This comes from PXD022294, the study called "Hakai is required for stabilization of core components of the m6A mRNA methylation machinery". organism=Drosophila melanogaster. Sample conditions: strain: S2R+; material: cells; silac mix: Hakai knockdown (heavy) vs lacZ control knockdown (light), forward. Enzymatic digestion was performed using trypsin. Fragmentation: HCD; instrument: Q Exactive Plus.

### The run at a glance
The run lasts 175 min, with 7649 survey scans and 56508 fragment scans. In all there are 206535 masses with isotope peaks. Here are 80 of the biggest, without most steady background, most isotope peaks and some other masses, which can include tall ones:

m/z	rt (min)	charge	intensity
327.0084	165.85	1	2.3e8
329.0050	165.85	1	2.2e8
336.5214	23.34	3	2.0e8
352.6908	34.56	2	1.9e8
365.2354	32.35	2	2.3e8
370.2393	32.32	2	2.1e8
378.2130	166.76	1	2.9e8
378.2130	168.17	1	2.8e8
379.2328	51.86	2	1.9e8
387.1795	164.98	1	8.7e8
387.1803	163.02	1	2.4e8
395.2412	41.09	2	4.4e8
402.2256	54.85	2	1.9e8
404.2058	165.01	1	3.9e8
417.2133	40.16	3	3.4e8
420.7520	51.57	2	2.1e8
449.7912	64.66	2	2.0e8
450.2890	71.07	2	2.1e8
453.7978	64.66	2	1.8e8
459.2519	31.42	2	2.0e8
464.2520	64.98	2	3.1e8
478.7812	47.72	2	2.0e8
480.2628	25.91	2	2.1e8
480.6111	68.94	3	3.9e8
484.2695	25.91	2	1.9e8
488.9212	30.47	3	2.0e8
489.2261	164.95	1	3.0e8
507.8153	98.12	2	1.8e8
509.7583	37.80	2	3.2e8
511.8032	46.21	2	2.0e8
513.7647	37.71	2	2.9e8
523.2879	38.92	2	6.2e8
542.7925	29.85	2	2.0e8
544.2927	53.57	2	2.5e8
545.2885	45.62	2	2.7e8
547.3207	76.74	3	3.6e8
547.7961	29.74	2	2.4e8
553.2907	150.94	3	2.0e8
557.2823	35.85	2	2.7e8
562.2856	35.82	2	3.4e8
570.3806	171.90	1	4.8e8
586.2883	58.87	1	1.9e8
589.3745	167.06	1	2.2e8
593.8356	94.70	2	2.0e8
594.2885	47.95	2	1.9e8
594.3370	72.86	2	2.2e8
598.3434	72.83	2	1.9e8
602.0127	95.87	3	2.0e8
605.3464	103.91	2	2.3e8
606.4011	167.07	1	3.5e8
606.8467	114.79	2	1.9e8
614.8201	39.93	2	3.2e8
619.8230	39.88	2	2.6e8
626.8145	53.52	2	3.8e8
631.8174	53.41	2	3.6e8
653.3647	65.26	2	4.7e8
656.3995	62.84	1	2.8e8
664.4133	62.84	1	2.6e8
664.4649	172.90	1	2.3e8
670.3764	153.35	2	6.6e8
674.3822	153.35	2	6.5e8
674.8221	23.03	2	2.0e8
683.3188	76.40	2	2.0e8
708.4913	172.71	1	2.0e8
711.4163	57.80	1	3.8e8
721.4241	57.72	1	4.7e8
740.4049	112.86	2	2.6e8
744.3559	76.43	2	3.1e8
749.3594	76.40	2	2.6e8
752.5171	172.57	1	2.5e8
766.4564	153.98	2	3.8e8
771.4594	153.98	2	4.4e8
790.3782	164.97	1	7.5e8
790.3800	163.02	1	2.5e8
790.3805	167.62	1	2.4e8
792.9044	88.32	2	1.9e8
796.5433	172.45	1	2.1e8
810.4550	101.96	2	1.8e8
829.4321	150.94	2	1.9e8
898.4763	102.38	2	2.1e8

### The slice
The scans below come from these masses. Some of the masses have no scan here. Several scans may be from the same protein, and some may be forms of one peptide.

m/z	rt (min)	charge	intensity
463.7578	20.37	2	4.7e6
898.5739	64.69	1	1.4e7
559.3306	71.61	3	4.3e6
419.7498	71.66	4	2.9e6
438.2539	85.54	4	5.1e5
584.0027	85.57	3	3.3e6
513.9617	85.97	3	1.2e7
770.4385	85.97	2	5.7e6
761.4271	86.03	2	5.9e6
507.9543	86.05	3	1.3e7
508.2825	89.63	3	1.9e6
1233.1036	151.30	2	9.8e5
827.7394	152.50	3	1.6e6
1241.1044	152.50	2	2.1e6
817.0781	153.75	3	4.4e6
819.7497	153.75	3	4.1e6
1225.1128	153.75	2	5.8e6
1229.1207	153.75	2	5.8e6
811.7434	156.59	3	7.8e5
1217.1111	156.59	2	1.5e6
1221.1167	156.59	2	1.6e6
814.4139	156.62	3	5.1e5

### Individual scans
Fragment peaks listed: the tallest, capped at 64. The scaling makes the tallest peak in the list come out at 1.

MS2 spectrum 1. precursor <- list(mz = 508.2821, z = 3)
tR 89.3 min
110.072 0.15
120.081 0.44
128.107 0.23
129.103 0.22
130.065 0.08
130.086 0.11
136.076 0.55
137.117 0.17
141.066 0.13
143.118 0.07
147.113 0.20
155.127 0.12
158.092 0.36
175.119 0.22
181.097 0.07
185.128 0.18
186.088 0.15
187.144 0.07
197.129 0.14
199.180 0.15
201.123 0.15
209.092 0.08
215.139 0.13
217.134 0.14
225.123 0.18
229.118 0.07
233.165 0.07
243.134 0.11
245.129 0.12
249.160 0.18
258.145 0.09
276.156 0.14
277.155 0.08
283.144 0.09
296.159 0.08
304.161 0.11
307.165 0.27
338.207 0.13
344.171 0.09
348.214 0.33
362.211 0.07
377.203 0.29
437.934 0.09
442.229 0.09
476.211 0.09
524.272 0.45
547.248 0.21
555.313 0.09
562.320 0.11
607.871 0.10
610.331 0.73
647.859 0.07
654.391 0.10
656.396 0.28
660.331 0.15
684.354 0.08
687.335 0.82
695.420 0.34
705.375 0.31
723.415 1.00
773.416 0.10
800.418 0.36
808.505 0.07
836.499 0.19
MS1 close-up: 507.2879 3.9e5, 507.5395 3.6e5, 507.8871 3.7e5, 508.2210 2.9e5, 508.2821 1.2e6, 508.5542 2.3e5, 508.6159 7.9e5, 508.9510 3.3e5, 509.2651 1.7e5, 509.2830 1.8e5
Interpreted peaks: 147.113 (y1 +K), 276.156 (y2 +Q(deam)), 377.203 (y3 +T), 524.272 (y4 +F), 687.335 (y5 +Y), 344.171 (y5++), 800.418 (y6 +I), 647.859 (y11++), 705.375 (y12++ +D), 229.118 (b2 +ID), 277.155 (b5++ +RPA), 610.331 (b6 +G), 723.415 (b7 +I), 362.211 (b7++), 836.499 (b8 +I), 129.103 (y1-H2O), 130.086 (y1-NH3), 258.145 (y2-H2O), 201.123 (a2), 695.420 (a7), 808.505 (a8), 120.081 (imm. F), 136.076 (imm. Y)
Peptide call: IDRPAGIIYFTQ(deam)K - 0.99

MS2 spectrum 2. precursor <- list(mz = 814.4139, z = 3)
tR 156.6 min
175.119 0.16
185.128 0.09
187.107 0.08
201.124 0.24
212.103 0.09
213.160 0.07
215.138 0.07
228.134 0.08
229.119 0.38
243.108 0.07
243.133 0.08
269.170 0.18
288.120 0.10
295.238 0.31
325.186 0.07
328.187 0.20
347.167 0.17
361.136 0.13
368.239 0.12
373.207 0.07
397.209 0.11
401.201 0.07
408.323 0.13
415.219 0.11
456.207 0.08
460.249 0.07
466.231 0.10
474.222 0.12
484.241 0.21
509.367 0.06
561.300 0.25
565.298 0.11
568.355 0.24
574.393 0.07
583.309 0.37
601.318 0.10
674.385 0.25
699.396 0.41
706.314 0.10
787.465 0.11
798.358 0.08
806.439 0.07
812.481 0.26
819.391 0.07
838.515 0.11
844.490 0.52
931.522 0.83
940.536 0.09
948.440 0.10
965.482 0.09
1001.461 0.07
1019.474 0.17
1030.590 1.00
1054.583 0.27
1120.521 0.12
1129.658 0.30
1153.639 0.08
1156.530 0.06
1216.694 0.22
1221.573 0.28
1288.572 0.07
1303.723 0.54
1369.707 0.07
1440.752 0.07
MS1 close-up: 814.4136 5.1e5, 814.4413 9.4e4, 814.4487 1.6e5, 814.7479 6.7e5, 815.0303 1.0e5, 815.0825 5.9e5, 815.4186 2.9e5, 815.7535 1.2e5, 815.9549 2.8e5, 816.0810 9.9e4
Interpreted peaks: 269.170 (y2 +NK(+8)), 368.239 (y3 +V), 568.355 (y5 +SL), 699.396 (y6 +M), 812.481 (y7 +L), 940.536 (y8 +Q), 1054.583 (y9 +N), 1153.639 (y10 +V), 1440.752 (y13 +ATD), 361.136 (b4), 474.222 (b5 +I), 1001.461 (b9), 1288.572 (b12 +ATD), 456.207 (b5-H2O), 798.358 (b8-NH3), 1156.530 (b11-NH3), 288.120 (internal ATD)
Peptide call: SASDILNNWATDVNQLMSLVNK(+8) - 0.99

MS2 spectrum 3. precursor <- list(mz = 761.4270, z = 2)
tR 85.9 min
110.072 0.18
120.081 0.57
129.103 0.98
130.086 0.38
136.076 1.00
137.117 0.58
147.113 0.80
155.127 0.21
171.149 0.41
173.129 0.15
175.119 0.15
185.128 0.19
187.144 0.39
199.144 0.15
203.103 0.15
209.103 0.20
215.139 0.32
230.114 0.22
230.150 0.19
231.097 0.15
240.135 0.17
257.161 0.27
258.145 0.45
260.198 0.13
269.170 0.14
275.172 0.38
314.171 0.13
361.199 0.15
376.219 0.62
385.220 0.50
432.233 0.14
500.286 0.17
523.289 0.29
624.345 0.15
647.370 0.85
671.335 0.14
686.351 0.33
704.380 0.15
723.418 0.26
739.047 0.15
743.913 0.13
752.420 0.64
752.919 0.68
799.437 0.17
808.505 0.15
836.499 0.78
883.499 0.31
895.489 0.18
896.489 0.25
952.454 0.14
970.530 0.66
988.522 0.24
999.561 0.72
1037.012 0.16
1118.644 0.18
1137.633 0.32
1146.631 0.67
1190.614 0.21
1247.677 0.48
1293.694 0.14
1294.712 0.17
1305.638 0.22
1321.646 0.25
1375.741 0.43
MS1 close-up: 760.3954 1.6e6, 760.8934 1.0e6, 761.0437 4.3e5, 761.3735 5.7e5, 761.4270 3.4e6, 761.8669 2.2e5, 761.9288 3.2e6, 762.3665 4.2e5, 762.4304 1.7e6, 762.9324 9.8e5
Against scan 1, the neutral mass is about 0.99 Da lighter. The peaks in common include scan 1's b7, b8 and y1. Moved by the same mass: scan 1's y2 to 275.172, y3 to 376.219, y4 to 523.289, y5 to 686.351, y6 to 799.437.
Interpreted peaks: 147.113 (y1 +K), 275.172 (y2 +Q), 376.219 (y3 +T), 523.289 (y4 +F), 686.351 (y5 +Y), 799.437 (y6 +I), 1137.633 (y10), 647.370 (y11++ +R), 385.220 (b3 +IDR), 723.418 (b7), 836.499 (b8 +I), 999.561 (b9 +Y), 500.286 (b9++), 1146.631 (b10 +F), 1247.677 (b11 +T), 624.345 (b11++), 1375.741 (b12 +Q), 129.103 (y1-H2O), 130.086 (y1-NH3), 257.161 (y2-H2O), 258.145 (y2-NH3), 895.489 (y7-NH3), 808.505 (a8), 1118.644 (a10), 752.420 (parent-H2O++), 752.919 (parent-NH3++), 230.114 (internal TQ), 120.081 (imm. F), 136.076 (imm. Y)
Peptide call: IDRPAGIIYFTQK - 0.99

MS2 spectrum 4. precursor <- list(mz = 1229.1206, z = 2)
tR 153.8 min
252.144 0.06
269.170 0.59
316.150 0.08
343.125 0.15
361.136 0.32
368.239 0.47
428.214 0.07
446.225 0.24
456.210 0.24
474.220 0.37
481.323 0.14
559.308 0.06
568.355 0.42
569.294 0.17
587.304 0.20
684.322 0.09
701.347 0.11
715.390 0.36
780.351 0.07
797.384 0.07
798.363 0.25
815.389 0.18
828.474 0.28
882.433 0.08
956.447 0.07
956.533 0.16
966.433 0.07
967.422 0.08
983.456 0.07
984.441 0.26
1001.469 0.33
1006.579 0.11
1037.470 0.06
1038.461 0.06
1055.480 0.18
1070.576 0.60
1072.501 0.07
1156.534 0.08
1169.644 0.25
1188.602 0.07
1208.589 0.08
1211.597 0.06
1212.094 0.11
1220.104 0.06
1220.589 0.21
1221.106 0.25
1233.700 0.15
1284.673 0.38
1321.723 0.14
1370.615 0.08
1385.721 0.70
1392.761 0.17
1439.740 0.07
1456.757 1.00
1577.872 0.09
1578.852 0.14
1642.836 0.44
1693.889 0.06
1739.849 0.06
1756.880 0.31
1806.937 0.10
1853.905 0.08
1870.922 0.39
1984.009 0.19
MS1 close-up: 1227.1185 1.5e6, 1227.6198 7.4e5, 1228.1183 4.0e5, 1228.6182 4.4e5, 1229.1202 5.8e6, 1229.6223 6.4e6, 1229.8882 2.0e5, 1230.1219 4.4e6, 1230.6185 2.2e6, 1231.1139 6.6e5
Compared with scan 2, the neutral mass is about 16.01 Da heavier. Recurring here: scan 2's b4, b5, b9, y2, y3 and y5. Moved by the same mass: scan 2's y6 to 715.390, y7 to 828.474, y8 to 956.533, y9 to 1070.576, y10 to 1169.644.
Interpreted peaks: 269.170 (y2 +NK(+8)), 368.239 (y3 +V), 481.323 (y4 +L), 568.355 (y5 +S), 715.390 (y6 +M(ox)), 828.474 (y7 +L), 956.533 (y8 +Q), 1070.576 (y9 +N), 1169.644 (y10 +V), 1284.673 (y11 +D), 1385.721 (y12 +T), 1456.757 (y13 +A), 1642.836 (y14 +W), 1756.880 (y15 +N), 1870.922 (y16 +N), 1984.009 (y17 +L), 361.136 (b4), 474.220 (b5 +I), 587.304 (b6 +L), 701.347 (b7 +N), 815.389 (b8 +N), 1001.469 (b9 +W), 1072.501 (b10 +A), 252.144 (y2-NH3), 1006.579 (y9-CH4SO), 1321.723 (y12-CH4SO), 1392.761 (y13-CH4SO), 1439.740 (y13-NH3), 1739.849 (y15-NH3), 1853.905 (y16-NH3), 343.125 (b4-H2O), 456.210 (b5-H2O), 569.294 (b6-H2O), 684.322 (b7-NH3), 797.384 (b8-H2O), 798.363 (b8-NH3), 983.456 (b9-H2O), 984.441 (b9-NH3), 1055.480 (b10-NH3), 1156.534 (b11-NH3), 1370.615 (b13-NH3), 446.225 (a5), 559.308 (a6), 1220.104 (parent-H2O++), 1220.589 (parent-NH3++), 316.150 (internal SDI)
Peptide call: SASDILNNWATDVNQLM(ox)SLVNK(+8) - 0.99

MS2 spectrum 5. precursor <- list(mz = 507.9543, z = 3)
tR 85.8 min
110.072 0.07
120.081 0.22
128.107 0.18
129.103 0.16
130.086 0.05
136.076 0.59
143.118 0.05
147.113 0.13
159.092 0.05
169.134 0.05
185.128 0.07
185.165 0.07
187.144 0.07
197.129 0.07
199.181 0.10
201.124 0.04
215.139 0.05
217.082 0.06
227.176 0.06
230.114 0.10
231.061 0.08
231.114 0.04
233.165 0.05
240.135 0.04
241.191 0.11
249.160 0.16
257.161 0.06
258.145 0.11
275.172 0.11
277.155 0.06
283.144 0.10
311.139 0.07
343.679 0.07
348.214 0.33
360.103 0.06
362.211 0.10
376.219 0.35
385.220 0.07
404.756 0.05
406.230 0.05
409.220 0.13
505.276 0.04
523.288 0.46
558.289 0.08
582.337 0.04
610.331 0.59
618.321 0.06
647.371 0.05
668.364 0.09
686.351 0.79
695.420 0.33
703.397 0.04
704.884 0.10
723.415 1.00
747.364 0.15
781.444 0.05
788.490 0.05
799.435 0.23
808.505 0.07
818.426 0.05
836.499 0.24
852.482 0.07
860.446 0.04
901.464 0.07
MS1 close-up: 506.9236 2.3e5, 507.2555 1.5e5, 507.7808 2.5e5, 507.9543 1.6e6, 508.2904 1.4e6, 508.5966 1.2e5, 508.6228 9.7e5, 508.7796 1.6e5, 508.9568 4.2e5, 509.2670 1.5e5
The same neutral mass as scan 3, in a different charge state and at about the same time. The peaks in common include scan 3's b8, y1, y2, y3, y4, y5, y6 and y11++.
Interpreted peaks: 147.113 (y1 +K), 275.172 (y2 +Q), 376.219 (y3 +T), 523.288 (y4 +F), 686.351 (y5 +Y), 343.679 (y5++), 799.435 (y6 +I), 647.371 (y11++), 704.884 (y12++ +D), 385.220 (b3 +IDR), 277.155 (b5++ +PA), 610.331 (b6 +G), 723.415 (b7 +I), 362.211 (b7++), 836.499 (b8 +I), 129.103 (y1-H2O), 130.086 (y1-NH3), 257.161 (y2-H2O), 258.145 (y2-NH3), 505.276 (y4-H2O), 201.124 (a2), 582.337 (a6), 695.420 (a7), 808.505 (a8), 199.181 (internal II-CO), 227.176 (internal II), 230.114 (internal TQ), 283.144 (internal YF-CO), 311.139 (internal YF), 120.081 (imm. F), 136.076 (imm. Y)
Peptide call: IDRPAGIIYFTQK - 0.99

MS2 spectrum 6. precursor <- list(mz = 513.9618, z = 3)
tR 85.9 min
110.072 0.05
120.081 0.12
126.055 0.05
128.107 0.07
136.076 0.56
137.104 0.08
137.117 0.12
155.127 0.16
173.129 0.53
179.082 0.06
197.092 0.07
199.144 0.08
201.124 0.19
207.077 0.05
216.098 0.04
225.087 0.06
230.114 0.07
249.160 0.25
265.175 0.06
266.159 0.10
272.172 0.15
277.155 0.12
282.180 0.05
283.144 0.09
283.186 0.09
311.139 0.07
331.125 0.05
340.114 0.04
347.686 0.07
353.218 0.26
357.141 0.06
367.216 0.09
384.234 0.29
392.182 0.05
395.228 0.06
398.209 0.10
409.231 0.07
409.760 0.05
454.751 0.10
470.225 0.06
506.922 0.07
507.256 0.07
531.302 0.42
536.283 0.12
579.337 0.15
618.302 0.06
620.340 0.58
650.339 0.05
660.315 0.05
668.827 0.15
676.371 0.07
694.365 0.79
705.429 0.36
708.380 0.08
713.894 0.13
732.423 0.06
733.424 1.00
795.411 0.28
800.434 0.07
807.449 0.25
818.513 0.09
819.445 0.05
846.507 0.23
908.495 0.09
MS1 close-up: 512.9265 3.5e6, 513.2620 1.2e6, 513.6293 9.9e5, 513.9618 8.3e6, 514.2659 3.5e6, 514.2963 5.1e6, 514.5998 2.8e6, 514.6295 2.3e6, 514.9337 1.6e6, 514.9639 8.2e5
Interpreted peaks: 155.127 (y1 +K(+8)), 283.186 (y2 +Q), 384.234 (y3 +T), 531.302 (y4 +F), 694.365 (y5 +Y), 347.686 (y5++), 807.449 (y6 +I), 713.894 (y12++), 395.228 (b3 +IDR(+10)), 620.340 (b6 +PAG), 733.424 (b7 +I), 367.216 (b7++), 846.507 (b8 +I), 137.117 (y1-H2O), 265.175 (y2-H2O), 201.124 (a2), 705.429 (a7), 818.513 (a8), 230.114 (internal TQ), 249.160 (internal IY-CO), 277.155 (internal IY), 283.144 (internal YF-CO), 311.139 (internal YF), 120.081 (imm. F), 136.076 (imm. Y)
Peptide call: IDR(+10)PAGIIYFTQK(+8) - 0.99

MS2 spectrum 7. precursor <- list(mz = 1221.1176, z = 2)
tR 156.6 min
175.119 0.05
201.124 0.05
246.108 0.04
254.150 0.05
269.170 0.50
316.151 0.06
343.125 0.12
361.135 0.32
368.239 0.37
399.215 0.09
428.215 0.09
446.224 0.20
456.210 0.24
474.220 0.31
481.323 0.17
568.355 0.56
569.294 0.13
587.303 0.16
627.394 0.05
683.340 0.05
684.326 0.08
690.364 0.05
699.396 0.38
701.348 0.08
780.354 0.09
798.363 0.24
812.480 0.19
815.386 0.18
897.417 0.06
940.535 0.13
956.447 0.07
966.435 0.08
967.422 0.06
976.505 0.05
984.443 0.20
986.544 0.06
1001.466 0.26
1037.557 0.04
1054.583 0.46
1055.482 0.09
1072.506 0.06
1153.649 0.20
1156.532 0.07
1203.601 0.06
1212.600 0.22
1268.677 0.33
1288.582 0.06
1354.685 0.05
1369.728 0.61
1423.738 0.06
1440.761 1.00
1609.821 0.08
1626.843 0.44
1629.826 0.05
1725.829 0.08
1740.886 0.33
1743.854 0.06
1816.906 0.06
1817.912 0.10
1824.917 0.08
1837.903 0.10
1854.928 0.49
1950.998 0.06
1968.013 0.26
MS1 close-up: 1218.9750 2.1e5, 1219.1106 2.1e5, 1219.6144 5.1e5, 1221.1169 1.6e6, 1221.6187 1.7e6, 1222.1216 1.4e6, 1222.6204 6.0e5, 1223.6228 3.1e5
Same neutral mass as scan 2, in a different charge state and at about the same time. The peaks in common include that scan's y3, y5, y6, y7, y8, y9, y10 and y13.
Interpreted peaks: 269.170 (y2 +NK(+8)), 368.239 (y3 +V), 481.323 (y4 +L), 568.355 (y5 +S), 699.396 (y6 +M), 812.480 (y7 +L), 940.535 (y8 +Q), 1054.583 (y9 +N), 1153.649 (y10 +V), 1268.677 (y11 +D), 1369.728 (y12 +T), 1440.761 (y13 +A), 1626.843 (y14 +W), 1740.886 (y15 +N), 1854.928 (y16 +N), 1968.013 (y17 +L), 246.108 (b3 +SAS), 361.135 (b4 +D), 474.220 (b5 +I), 587.303 (b6 +L), 701.348 (b7 +N), 815.386 (b8 +N), 1001.466 (b9 +W), 1072.506 (b10 +A), 1288.582 (b12 +TD), 1037.557 (y9-NH3), 1423.738 (y13-NH3), 1609.821 (y14-NH3), 1837.903 (y16-NH3), 1950.998 (y17-NH3), 343.125 (b4-H2O), 456.210 (b5-H2O), 569.294 (b6-H2O), 683.340 (b7-H2O), 684.326 (b7-NH3), 798.363 (b8-NH3), 984.443 (b9-NH3), 1055.482 (b10-NH3), 1156.532 (b11-NH3), 446.224 (a5), 1212.600 (parent-NH3++), 201.124 (internal SL), 316.151 (internal SDI)
Peptide call: SASDILNNWATDVNQLMSLVNK(+8) - 0.99

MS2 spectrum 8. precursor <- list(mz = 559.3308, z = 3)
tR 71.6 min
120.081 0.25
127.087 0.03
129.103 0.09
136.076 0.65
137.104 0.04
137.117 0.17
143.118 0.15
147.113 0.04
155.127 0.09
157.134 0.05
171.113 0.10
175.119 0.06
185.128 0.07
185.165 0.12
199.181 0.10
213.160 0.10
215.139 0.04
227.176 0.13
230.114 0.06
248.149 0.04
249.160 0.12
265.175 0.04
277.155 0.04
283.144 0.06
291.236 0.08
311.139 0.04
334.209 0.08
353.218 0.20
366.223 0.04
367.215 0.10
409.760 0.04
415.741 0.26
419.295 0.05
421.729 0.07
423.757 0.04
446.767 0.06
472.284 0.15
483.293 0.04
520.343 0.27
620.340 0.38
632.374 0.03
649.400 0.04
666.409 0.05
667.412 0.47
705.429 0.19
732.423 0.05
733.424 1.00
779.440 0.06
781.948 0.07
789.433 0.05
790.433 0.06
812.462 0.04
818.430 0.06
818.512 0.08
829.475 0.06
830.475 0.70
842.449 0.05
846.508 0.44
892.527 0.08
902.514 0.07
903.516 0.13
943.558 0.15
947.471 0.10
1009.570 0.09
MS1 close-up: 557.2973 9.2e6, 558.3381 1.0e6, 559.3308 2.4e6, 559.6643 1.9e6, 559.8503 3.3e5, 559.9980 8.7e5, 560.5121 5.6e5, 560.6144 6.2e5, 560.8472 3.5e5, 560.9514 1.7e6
Against scan 6, this peptide measures about 136.11 Da heavier. Shared peaks include scan 6's b6, b7, b7++, b8 and y1. Shifted by that mass, divided by the ion's charge: scan 6's y2 to 419.295 (y3 here), y3 to 520.343 (y4 here), y4 to 667.412 (y5 here), y5 to 830.475 (y6 here), y5++ to 415.741 (y6++ here).
Interpreted peaks: 155.127 (y1 +K(+8)), 291.236 (y2 +K(+8)), 419.295 (y3 +Q), 520.343 (y4 +T), 667.412 (y5 +F), 334.209 (y5++), 830.475 (y6 +Y), 415.741 (y6++), 943.558 (y7 +I), 472.284 (y7++), 483.293 (y12+++), 781.948 (y13++ +D), 620.340 (b6), 733.424 (b7 +I), 367.215 (b7++), 846.508 (b8 +I), 423.757 (b8++), 1009.570 (b9 +Y), 137.117 (y1-H2O), 649.400 (y5-H2O), 812.462 (y6-H2O), 632.374 (y11-H2O++), 829.475 (b8-NH3), 705.429 (a7), 818.512 (a8), 143.118 (internal GI-CO), 171.113 (internal GI), 199.181 (internal II-CO), 227.176 (internal II), 230.114 (internal TQ), 249.160 (internal IY-CO), 265.175 (internal QK(+8)), 277.155 (internal IY), 283.144 (internal YF-CO), 311.139 (internal YF), 366.223 (internal TQK(+8)), 120.081 (imm. F), 136.076 (imm. Y)
Peptide call: IDR(+10)PAGIIYFTQK(+8)K(+8) - 0.99

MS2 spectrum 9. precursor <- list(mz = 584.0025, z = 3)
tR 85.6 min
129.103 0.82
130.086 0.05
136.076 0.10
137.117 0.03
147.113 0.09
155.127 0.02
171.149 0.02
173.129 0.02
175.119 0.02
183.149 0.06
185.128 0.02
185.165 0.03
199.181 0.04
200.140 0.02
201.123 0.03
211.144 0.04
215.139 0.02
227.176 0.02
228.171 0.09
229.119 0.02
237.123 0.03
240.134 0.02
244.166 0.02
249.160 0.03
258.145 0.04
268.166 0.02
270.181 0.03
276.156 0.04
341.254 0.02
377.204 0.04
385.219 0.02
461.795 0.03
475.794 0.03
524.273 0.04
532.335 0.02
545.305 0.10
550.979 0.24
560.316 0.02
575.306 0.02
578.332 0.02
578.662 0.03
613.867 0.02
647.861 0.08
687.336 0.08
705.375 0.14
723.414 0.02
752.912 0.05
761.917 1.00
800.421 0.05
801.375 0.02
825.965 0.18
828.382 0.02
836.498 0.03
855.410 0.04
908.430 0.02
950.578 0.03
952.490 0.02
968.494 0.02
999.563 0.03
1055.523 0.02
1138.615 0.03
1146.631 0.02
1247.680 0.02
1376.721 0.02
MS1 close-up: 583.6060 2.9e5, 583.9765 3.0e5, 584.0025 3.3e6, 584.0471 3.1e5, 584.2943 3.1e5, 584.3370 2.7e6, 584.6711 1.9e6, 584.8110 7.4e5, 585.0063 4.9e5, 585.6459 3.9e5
Relative to scan 1, the neutral mass is about 227.16 Da heavier. Shared peaks include that scan's y1, y2, y3, y4, y5, y6, y11++ and y12++. Shifted by that mass, divided by the ion's charge: that scan's b7 to 950.578 (b9 here), b7++ to 475.794 (b9++ here).
Interpreted peaks: 147.113 (y1 +K), 276.156 (y2 +Q(deam)), 377.204 (y3 +T), 524.273 (y4 +F), 687.336 (y5 +Y), 800.421 (y6 +I), 1138.615 (y10), 647.861 (y11++ +R), 705.375 (y12++ +D), 761.917 (y13++ +I), 825.965 (y14++ +K), 550.979 (y14+++), 228.171 (b2 +VK), 341.254 (b3 +I), 950.578 (b9), 475.794 (b9++), 532.335 (b10++ +I), 613.867 (b11++ +Y), 129.103 (y1-H2O), 130.086 (y1-NH3), 258.145 (y2-H2O), 752.912 (y13-H2O++), 211.144 (b2-NH3), 578.332 (parent-NH3+++), 199.181 (internal II-CO), 201.123 (internal ID-CO), 227.176 (internal II), 229.119 (internal ID), 385.219 (internal IDR), 136.076 (imm. Y), 578.662 (parent-NH3+++ iso1)
Peptide call: VKIDRPAGIIYFTQ(deam)K - 0.99

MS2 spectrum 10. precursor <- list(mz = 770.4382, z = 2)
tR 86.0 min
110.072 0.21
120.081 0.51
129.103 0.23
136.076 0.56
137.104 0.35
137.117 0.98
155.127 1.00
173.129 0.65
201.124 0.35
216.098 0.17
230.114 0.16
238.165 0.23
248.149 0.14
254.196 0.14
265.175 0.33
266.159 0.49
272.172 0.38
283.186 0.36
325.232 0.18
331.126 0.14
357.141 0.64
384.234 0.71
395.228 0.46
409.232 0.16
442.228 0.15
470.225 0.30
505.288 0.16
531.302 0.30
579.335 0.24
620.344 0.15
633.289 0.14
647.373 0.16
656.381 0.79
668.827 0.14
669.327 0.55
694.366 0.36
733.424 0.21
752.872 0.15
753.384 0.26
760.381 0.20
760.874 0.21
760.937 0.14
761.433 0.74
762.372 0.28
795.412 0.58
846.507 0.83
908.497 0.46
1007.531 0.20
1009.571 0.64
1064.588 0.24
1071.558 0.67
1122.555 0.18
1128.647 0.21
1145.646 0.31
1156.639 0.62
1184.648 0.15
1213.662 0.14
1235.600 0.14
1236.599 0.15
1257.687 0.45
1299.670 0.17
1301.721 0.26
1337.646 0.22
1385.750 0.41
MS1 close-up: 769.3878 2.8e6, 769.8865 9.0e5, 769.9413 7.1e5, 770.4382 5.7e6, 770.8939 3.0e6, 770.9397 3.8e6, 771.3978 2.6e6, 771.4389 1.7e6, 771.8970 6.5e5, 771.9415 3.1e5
The same neutral mass as scan 6, at another charge and at about the same time. Shared peaks include that scan's b6, b7, b8, y1, y2, y3, y4 and y5.
Interpreted peaks: 155.127 (y1 +K(+8)), 283.186 (y2 +Q), 384.234 (y3 +T), 531.302 (y4 +F), 694.366 (y5 +Y), 1145.646 (y10), 656.381 (y11++ +R(+10)), 395.228 (b3 +IDR(+10)), 620.344 (b6 +PAG), 733.424 (b7 +I), 846.507 (b8 +I), 1009.571 (b9 +Y), 505.288 (b9++), 1156.639 (b10 +F), 1257.687 (b11 +T), 1385.750 (b12 +Q), 137.117 (y1-H2O), 265.175 (y2-H2O), 266.159 (y2-NH3), 647.373 (y11-H2O++), 201.124 (a2), 1128.647 (a10), 761.433 (parent-H2O++), 230.114 (internal TQ), 120.081 (imm. F), 136.076 (imm. Y)
Peptide call: IDR(+10)PAGIIYFTQK(+8) - 0.99

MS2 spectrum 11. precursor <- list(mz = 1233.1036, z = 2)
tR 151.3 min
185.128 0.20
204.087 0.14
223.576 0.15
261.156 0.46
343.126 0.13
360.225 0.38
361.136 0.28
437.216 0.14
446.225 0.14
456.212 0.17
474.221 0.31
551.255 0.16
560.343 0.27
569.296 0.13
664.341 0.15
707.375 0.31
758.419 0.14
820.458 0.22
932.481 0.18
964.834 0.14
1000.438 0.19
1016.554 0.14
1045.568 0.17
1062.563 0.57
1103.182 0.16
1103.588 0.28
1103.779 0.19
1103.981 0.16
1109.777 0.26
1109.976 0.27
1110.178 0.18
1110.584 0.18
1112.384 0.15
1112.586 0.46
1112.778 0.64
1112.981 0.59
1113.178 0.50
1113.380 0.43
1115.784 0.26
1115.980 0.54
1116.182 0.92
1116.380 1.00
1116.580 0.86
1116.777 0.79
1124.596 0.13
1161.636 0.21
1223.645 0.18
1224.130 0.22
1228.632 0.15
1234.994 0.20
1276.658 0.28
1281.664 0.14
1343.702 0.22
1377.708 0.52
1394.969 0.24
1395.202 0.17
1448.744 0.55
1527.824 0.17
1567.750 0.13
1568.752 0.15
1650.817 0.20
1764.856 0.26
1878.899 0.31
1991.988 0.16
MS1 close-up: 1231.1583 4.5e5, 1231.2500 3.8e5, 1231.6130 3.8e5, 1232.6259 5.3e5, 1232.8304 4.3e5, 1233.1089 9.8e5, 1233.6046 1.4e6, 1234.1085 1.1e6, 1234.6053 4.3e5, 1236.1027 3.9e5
Compared with scan 4, the neutral mass is about 7.97 Da heavier. Recurring here: scan 4's b4 and b5. Shifted by that mass: that scan's y14 to 1650.817, y15 to 1764.856, y16 to 1878.899, y17 to 1991.988.
Interpreted peaks: 261.156 (y2 +NK), 360.225 (y3 +V), 560.343 (y5 +SL), 707.375 (y6 +M(ox)), 820.458 (y7 +L), 1062.563 (y9 +NQ), 1161.636 (y10 +V), 1276.658 (y11 +D), 1377.708 (y12 +T), 1448.744 (y13 +A), 1650.817 (y14 +W(ox)), 1764.856 (y15 +N), 1878.899 (y16 +N), 1991.988 (y17 +L), 361.136 (b4), 474.221 (b5 +I), 343.126 (b4-H2O), 456.212 (b5-H2O), 569.296 (b6-H2O), 1000.438 (b9-NH3), 446.225 (a5)
Peptide call: SASDILNNW(ox)ATDVNQLM(ox)SLVNK - 0.90

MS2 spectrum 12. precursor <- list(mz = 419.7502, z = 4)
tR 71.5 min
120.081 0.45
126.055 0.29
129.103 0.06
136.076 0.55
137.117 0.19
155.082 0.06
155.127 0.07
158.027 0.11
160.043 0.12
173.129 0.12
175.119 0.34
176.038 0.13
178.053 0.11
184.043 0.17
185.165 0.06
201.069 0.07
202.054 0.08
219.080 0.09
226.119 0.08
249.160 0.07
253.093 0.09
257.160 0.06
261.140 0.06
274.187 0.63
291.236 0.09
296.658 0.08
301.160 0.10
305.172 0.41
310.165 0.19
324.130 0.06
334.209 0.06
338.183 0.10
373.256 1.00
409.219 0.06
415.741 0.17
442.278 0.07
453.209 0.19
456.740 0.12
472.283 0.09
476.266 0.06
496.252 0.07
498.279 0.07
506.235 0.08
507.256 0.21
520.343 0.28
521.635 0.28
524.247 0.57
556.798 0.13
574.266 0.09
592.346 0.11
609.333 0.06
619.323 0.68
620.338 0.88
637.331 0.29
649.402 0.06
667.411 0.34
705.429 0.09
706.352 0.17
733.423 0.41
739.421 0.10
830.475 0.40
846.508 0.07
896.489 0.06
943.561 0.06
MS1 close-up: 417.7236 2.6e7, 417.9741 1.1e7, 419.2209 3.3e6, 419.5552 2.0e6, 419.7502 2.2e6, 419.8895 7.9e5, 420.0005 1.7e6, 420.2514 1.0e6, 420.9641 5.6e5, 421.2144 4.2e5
The same neutral mass as scan 8, in a different charge state and at about the same time. The peaks in common include scan 8's y2, y4, y5, y5++, y6, y6++, y7 and y7++.
Interpreted peaks: 155.127 (y1 +K(+8)), 291.236 (y2 +K(+8)), 520.343 (y4 +TQ), 667.411 (y5 +F), 334.209 (y5++), 830.475 (y6 +Y), 415.741 (y6++), 943.561 (y7 +I), 472.283 (y7++), 521.635 (y13+++), 620.338 (b6), 733.423 (b7 +I), 846.508 (b8 +I), 137.117 (y1-H2O), 649.402 (y5-H2O), 592.346 (a6), 705.429 (a7), 226.119 (internal PAG), 120.081 (imm. F), 136.076 (imm. Y)
Peptide call: IDR(+10)PAGIIYFTQK(+8)K(+8) - 0.99

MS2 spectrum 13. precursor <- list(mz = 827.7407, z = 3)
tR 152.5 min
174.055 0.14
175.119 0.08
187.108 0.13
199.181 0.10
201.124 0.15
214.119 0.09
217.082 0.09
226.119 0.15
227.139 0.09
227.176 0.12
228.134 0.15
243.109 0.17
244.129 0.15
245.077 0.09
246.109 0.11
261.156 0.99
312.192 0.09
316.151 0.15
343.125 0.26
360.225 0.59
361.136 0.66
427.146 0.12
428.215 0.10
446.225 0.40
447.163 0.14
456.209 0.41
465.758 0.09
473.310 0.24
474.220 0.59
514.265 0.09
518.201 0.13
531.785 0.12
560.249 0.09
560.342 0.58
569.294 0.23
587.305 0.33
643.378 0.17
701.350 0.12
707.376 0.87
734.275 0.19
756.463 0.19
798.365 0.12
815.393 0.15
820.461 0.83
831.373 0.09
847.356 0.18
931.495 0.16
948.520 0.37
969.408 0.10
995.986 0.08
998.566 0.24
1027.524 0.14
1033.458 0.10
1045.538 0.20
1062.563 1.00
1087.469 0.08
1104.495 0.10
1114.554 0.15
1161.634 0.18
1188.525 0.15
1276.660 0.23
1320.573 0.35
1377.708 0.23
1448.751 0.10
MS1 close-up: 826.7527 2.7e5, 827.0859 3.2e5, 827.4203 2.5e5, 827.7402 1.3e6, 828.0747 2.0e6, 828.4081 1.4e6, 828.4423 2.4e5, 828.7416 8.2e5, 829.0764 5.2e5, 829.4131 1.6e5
Relative to scan 11, this peptide measures about 16.01 Da heavier. The peaks in common include that scan's y5, y6, y7, y9, y10, y11, y12 and y13.
Interpreted peaks: 261.156 (y2 +NK), 360.225 (y3 +V), 473.310 (y4 +L), 560.342 (y5 +S), 707.376 (y6 +M(ox)), 820.461 (y7 +L), 948.520 (y8 +Q), 1062.563 (y9 +N), 531.785 (y9++), 1161.634 (y10 +V), 1276.660 (y11 +D), 1377.708 (y12 +T), 1448.751 (y13 +A), 246.109 (b3 +SAS), 361.136 (b4 +D), 474.220 (b5 +I), 587.305 (b6 +L), 701.350 (b7 +N), 815.393 (b8 +N), 1033.458 (b9 +W(diox)), 1104.495 (b10 +A), 1320.573 (b12 +TD), 244.129 (y2-NH3), 643.378 (y6-CH4SO), 756.463 (y7-CH4SO), 931.495 (y8-NH3), 465.758 (y8-H2O++), 998.566 (y9-CH4SO), 1045.538 (y9-NH3), 995.986 (y17-NH3++), 343.125 (b4-H2O), 456.209 (b5-H2O), 569.294 (b6-H2O), 798.365 (b8-NH3), 1087.469 (b10-NH3), 1188.525 (b11-NH3), 446.225 (a5), 199.181 (internal IL-CO), 201.124 (internal SL), 214.119 (internal VN), 217.082 (internal TD), 227.176 (internal IL), 228.134 (internal LN), 243.109 (internal NQ), 316.151 (internal SDI), 447.163 (internal NNW(diox)), 518.201 (internal NNW(diox)A), 560.249 (internal LNNW(diox))
Peptide call: SASDILNNW(diox)ATDVNQLM(ox)SLVNK - 0.90

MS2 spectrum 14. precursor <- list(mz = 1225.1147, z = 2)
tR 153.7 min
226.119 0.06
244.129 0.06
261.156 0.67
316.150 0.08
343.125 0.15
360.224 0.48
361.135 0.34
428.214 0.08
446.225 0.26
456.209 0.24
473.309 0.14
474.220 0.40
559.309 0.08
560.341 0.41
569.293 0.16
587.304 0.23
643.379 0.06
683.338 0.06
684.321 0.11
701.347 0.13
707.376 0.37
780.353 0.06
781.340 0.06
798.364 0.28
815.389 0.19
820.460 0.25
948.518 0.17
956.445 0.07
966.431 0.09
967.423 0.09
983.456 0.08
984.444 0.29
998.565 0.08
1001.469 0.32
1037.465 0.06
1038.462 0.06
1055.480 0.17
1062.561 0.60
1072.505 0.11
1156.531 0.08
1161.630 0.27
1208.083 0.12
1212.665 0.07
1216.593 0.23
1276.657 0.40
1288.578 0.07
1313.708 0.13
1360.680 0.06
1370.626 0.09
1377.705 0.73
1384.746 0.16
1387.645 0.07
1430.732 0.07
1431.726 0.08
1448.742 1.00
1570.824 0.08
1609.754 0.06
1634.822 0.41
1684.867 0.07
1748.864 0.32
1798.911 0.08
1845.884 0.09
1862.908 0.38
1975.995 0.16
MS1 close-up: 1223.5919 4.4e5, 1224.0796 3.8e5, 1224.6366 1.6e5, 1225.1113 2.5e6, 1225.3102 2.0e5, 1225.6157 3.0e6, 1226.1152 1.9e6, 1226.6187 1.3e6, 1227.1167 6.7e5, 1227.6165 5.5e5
Against scan 11, this peptide measures about 15.98 Da lighter. Shared peaks include scan 11's y5, y6, y7, y9, y10, y11, y12 and y13. Shifted by that mass: scan 11's y14 to 1634.822, y15 to 1748.864, y16 to 1862.908, y17 to 1975.995.
Interpreted peaks: 261.156 (y2 +NK), 360.224 (y3 +V), 473.309 (y4 +L), 560.341 (y5 +S), 707.376 (y6 +M(ox)), 820.460 (y7 +L), 948.518 (y8 +Q), 1062.561 (y9 +N), 1161.630 (y10 +V), 1276.657 (y11 +D), 1377.705 (y12 +T), 1448.742 (y13 +A), 1634.822 (y14 +W), 1748.864 (y15 +N), 1862.908 (y16 +N), 1975.995 (y17 +L), 361.135 (b4), 474.220 (b5 +I), 587.304 (b6 +L), 701.347 (b7 +N), 815.389 (b8 +N), 1001.469 (b9 +W), 1072.505 (b10 +A), 1288.578 (b12 +TD), 1387.645 (b13 +V), 244.129 (y2-NH3), 643.379 (y6-CH4SO), 998.565 (y9-CH4SO), 1212.665 (y11-CH4SO), 1313.708 (y12-CH4SO), 1360.680 (y12-NH3), 1384.746 (y13-CH4SO), 1430.732 (y13-H2O), 1431.726 (y13-NH3), 1570.824 (y14-CH4SO), 1684.867 (y15-CH4SO), 1798.911 (y16-CH4SO), 1845.884 (y16-NH3), 343.125 (b4-H2O), 456.209 (b5-H2O), 569.293 (b6-H2O), 683.338 (b7-H2O), 684.321 (b7-NH3), 798.364 (b8-NH3), 983.456 (b9-H2O), 984.444 (b9-NH3), 1055.480 (b10-NH3), 1156.531 (b11-NH3), 1370.626 (b13-NH3), 446.225 (a5), 559.309 (a6), 1216.593 (parent-NH3++), 316.150 (internal SDI)
Peptide call: SASDILNNWATDVNQLM(ox)SLVNK - 0.99

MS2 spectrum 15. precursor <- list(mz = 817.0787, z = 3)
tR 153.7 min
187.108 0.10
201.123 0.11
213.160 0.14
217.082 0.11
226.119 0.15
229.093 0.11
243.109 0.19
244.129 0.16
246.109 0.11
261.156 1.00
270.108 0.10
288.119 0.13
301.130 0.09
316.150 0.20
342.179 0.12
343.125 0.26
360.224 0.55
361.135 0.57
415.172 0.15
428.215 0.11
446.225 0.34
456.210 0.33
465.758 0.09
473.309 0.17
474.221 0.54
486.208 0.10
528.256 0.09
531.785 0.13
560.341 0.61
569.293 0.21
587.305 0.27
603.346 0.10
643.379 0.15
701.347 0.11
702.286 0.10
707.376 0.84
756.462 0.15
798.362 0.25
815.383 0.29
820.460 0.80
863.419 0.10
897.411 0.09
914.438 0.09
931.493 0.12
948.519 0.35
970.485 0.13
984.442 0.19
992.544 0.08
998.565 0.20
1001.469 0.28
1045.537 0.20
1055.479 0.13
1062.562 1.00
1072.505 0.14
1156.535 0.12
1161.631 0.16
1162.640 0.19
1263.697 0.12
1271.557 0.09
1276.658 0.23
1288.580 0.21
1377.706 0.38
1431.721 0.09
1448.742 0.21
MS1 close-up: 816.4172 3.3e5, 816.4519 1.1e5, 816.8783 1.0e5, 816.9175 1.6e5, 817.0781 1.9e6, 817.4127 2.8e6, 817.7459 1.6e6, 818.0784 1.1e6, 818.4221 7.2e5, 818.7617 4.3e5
The same neutral mass as scan 14, in a different charge state and at about the same time. Recurring here: that scan's y6, y7, y8, y9, y10, y11, y12 and y13.
Interpreted peaks: 261.156 (y2 +NK), 360.224 (y3 +V), 473.309 (y4 +L), 560.341 (y5 +S), 707.376 (y6 +M(ox)), 820.460 (y7 +L), 948.519 (y8 +Q), 1062.562 (y9 +N), 531.785 (y9++), 1161.631 (y10 +V), 1276.658 (y11 +D), 1377.706 (y12 +T), 1448.742 (y13 +A), 246.109 (b3 +SAS), 361.135 (b4 +D), 474.221 (b5 +I), 587.305 (b6 +L), 701.347 (b7 +N), 815.383 (b8 +N), 1001.469 (b9 +W), 1072.505 (b10 +A), 1288.580 (b12 +TD), 244.129 (y2-NH3), 643.379 (y6-CH4SO), 756.462 (y7-CH4SO), 931.493 (y8-NH3), 465.758 (y8-H2O++), 998.565 (y9-CH4SO), 1045.537 (y9-NH3), 1431.721 (y13-NH3), 343.125 (b4-H2O), 456.210 (b5-H2O), 569.293 (b6-H2O), 798.362 (b8-NH3), 984.442 (b9-NH3), 1055.479 (b10-NH3), 1156.535 (b11-NH3), 1271.557 (b12-NH3), 446.225 (a5), 201.123 (internal SL), 213.160 (internal LV), 217.082 (internal TD), 229.093 (internal NN), 243.109 (internal NQ), 270.108 (internal ATD-H2O), 288.119 (internal ATD), 301.130 (internal NW), 316.150 (internal SDI), 342.179 (internal LNN), 415.172 (internal NNW), 486.208 (internal NNWA), 528.256 (internal LNNW), 1162.640 (y10 iso1)
Peptide call: SASDILNNWATDVNQLM(ox)SLVNK - 0.99

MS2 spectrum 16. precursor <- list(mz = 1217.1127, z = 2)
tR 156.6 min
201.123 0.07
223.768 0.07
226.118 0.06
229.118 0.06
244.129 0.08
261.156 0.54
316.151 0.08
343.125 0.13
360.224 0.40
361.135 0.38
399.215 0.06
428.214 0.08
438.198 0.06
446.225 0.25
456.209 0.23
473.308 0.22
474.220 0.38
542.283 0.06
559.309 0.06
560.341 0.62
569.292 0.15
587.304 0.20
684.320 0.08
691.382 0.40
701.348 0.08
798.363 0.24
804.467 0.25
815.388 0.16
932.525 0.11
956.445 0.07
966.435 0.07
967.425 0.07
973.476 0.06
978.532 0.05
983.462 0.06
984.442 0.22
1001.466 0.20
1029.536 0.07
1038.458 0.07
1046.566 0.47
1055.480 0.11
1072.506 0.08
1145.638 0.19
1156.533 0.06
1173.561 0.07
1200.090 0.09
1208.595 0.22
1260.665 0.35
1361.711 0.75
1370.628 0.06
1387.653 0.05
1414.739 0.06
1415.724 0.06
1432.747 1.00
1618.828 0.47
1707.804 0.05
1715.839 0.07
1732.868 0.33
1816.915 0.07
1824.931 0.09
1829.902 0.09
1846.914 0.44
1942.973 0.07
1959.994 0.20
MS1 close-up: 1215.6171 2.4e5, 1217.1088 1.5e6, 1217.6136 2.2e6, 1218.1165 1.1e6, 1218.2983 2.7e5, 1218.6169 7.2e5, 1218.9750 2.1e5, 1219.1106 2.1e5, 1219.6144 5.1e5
Compared with scan 2, this peptide measures about 8.01 Da lighter. Recurring here: that scan's b4, b5 and b9. Shifted by that mass: that scan's y2 to 261.156, y3 to 360.224, y5 to 560.341, y6 to 691.382, y7 to 804.467.
Interpreted peaks: 261.156 (y2 +NK), 360.224 (y3 +V), 473.308 (y4 +L), 560.341 (y5 +S), 691.382 (y6 +M), 804.467 (y7 +L), 932.525 (y8 +Q), 1046.566 (y9 +N), 1145.638 (y10 +V), 1260.665 (y11 +D), 1361.711 (y12 +T), 1432.747 (y13 +A), 1618.828 (y14 +W), 1732.868 (y15 +N), 1846.914 (y16 +N), 1959.994 (y17 +L), 361.135 (b4), 474.220 (b5 +I), 587.304 (b6 +L), 701.348 (b7 +N), 815.388 (b8 +N), 1001.466 (b9 +W), 1072.506 (b10 +A), 1173.561 (b11 +T), 1387.653 (b13 +DV), 244.129 (y2-NH3), 1029.536 (y9-NH3), 1414.739 (y13-H2O), 1415.724 (y13-NH3), 1715.839 (y15-NH3), 1829.902 (y16-NH3), 1942.973 (y17-NH3), 343.125 (b4-H2O), 456.209 (b5-H2O), 569.292 (b6-H2O), 684.320 (b7-NH3), 798.363 (b8-NH3), 983.462 (b9-H2O), 984.442 (b9-NH3), 1055.480 (b10-NH3), 1156.533 (b11-NH3), 1370.628 (b13-NH3), 446.225 (a5), 559.309 (a6), 973.476 (a9), 1208.595 (parent-NH3++), 201.123 (internal SL), 229.118 (internal DI), 316.151 (internal SDI)
Peptide call: SASDILNNWATDVNQLMSLVNK - 0.99

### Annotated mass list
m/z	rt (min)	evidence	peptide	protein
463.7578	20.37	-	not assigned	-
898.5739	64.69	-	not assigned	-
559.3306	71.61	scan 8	IDR(+10)PAGIIYFTQK(+8)K(+8)	Rpn5
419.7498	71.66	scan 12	IDR(+10)PAGIIYFTQK(+8)K(+8)	Rpn5
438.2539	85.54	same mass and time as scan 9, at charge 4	VKIDRPAGIIYFTQ(deam)K	Rpn5
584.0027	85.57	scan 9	VKIDRPAGIIYFTQ(deam)K	Rpn5
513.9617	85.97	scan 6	IDR(+10)PAGIIYFTQK(+8)	Rpn5
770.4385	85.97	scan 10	IDR(+10)PAGIIYFTQK(+8)	Rpn5
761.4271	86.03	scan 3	IDRPAGIIYFTQK	Rpn5
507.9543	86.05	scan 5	IDRPAGIIYFTQK	Rpn5
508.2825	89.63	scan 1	IDRPAGIIYFTQ(deam)K	Rpn5
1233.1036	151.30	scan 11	SASDILNNW(ox)ATDVNQLM(ox)SLVNK	Rpn5
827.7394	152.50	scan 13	SASDILNNW(diox)ATDVNQLM(ox)SLVNK	Rpn5
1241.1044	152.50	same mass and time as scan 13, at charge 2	SASDILNNW(diox)ATDVNQLM(ox)SLVNK	Rpn5
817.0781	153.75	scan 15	SASDILNNWATDVNQLM(ox)SLVNK	Rpn5
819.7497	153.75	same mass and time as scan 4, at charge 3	SASDILNNWATDVNQLM(ox)SLVNK(+8)	Rpn5
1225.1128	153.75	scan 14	SASDILNNWATDVNQLM(ox)SLVNK	Rpn5
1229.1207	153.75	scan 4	SASDILNNWATDVNQLM(ox)SLVNK(+8)	Rpn5
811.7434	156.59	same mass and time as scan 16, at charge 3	SASDILNNWATDVNQLMSLVNK	Rpn5
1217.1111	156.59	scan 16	SASDILNNWATDVNQLMSLVNK	Rpn5
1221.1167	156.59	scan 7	SASDILNNWATDVNQLMSLVNK(+8)	Rpn5
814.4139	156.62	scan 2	SASDILNNWATDVNQLMSLVNK(+8)	Rpn5

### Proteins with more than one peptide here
- Scans 1, 2, 3, 4, 5, 6, 7, 8, 9, 10, 11, 12, 13, 14, 15 and 16: 4 peptides of GH11341p (Rpn5, Q9V3Z4). These scans cover residues 445-482 of its 502 residues.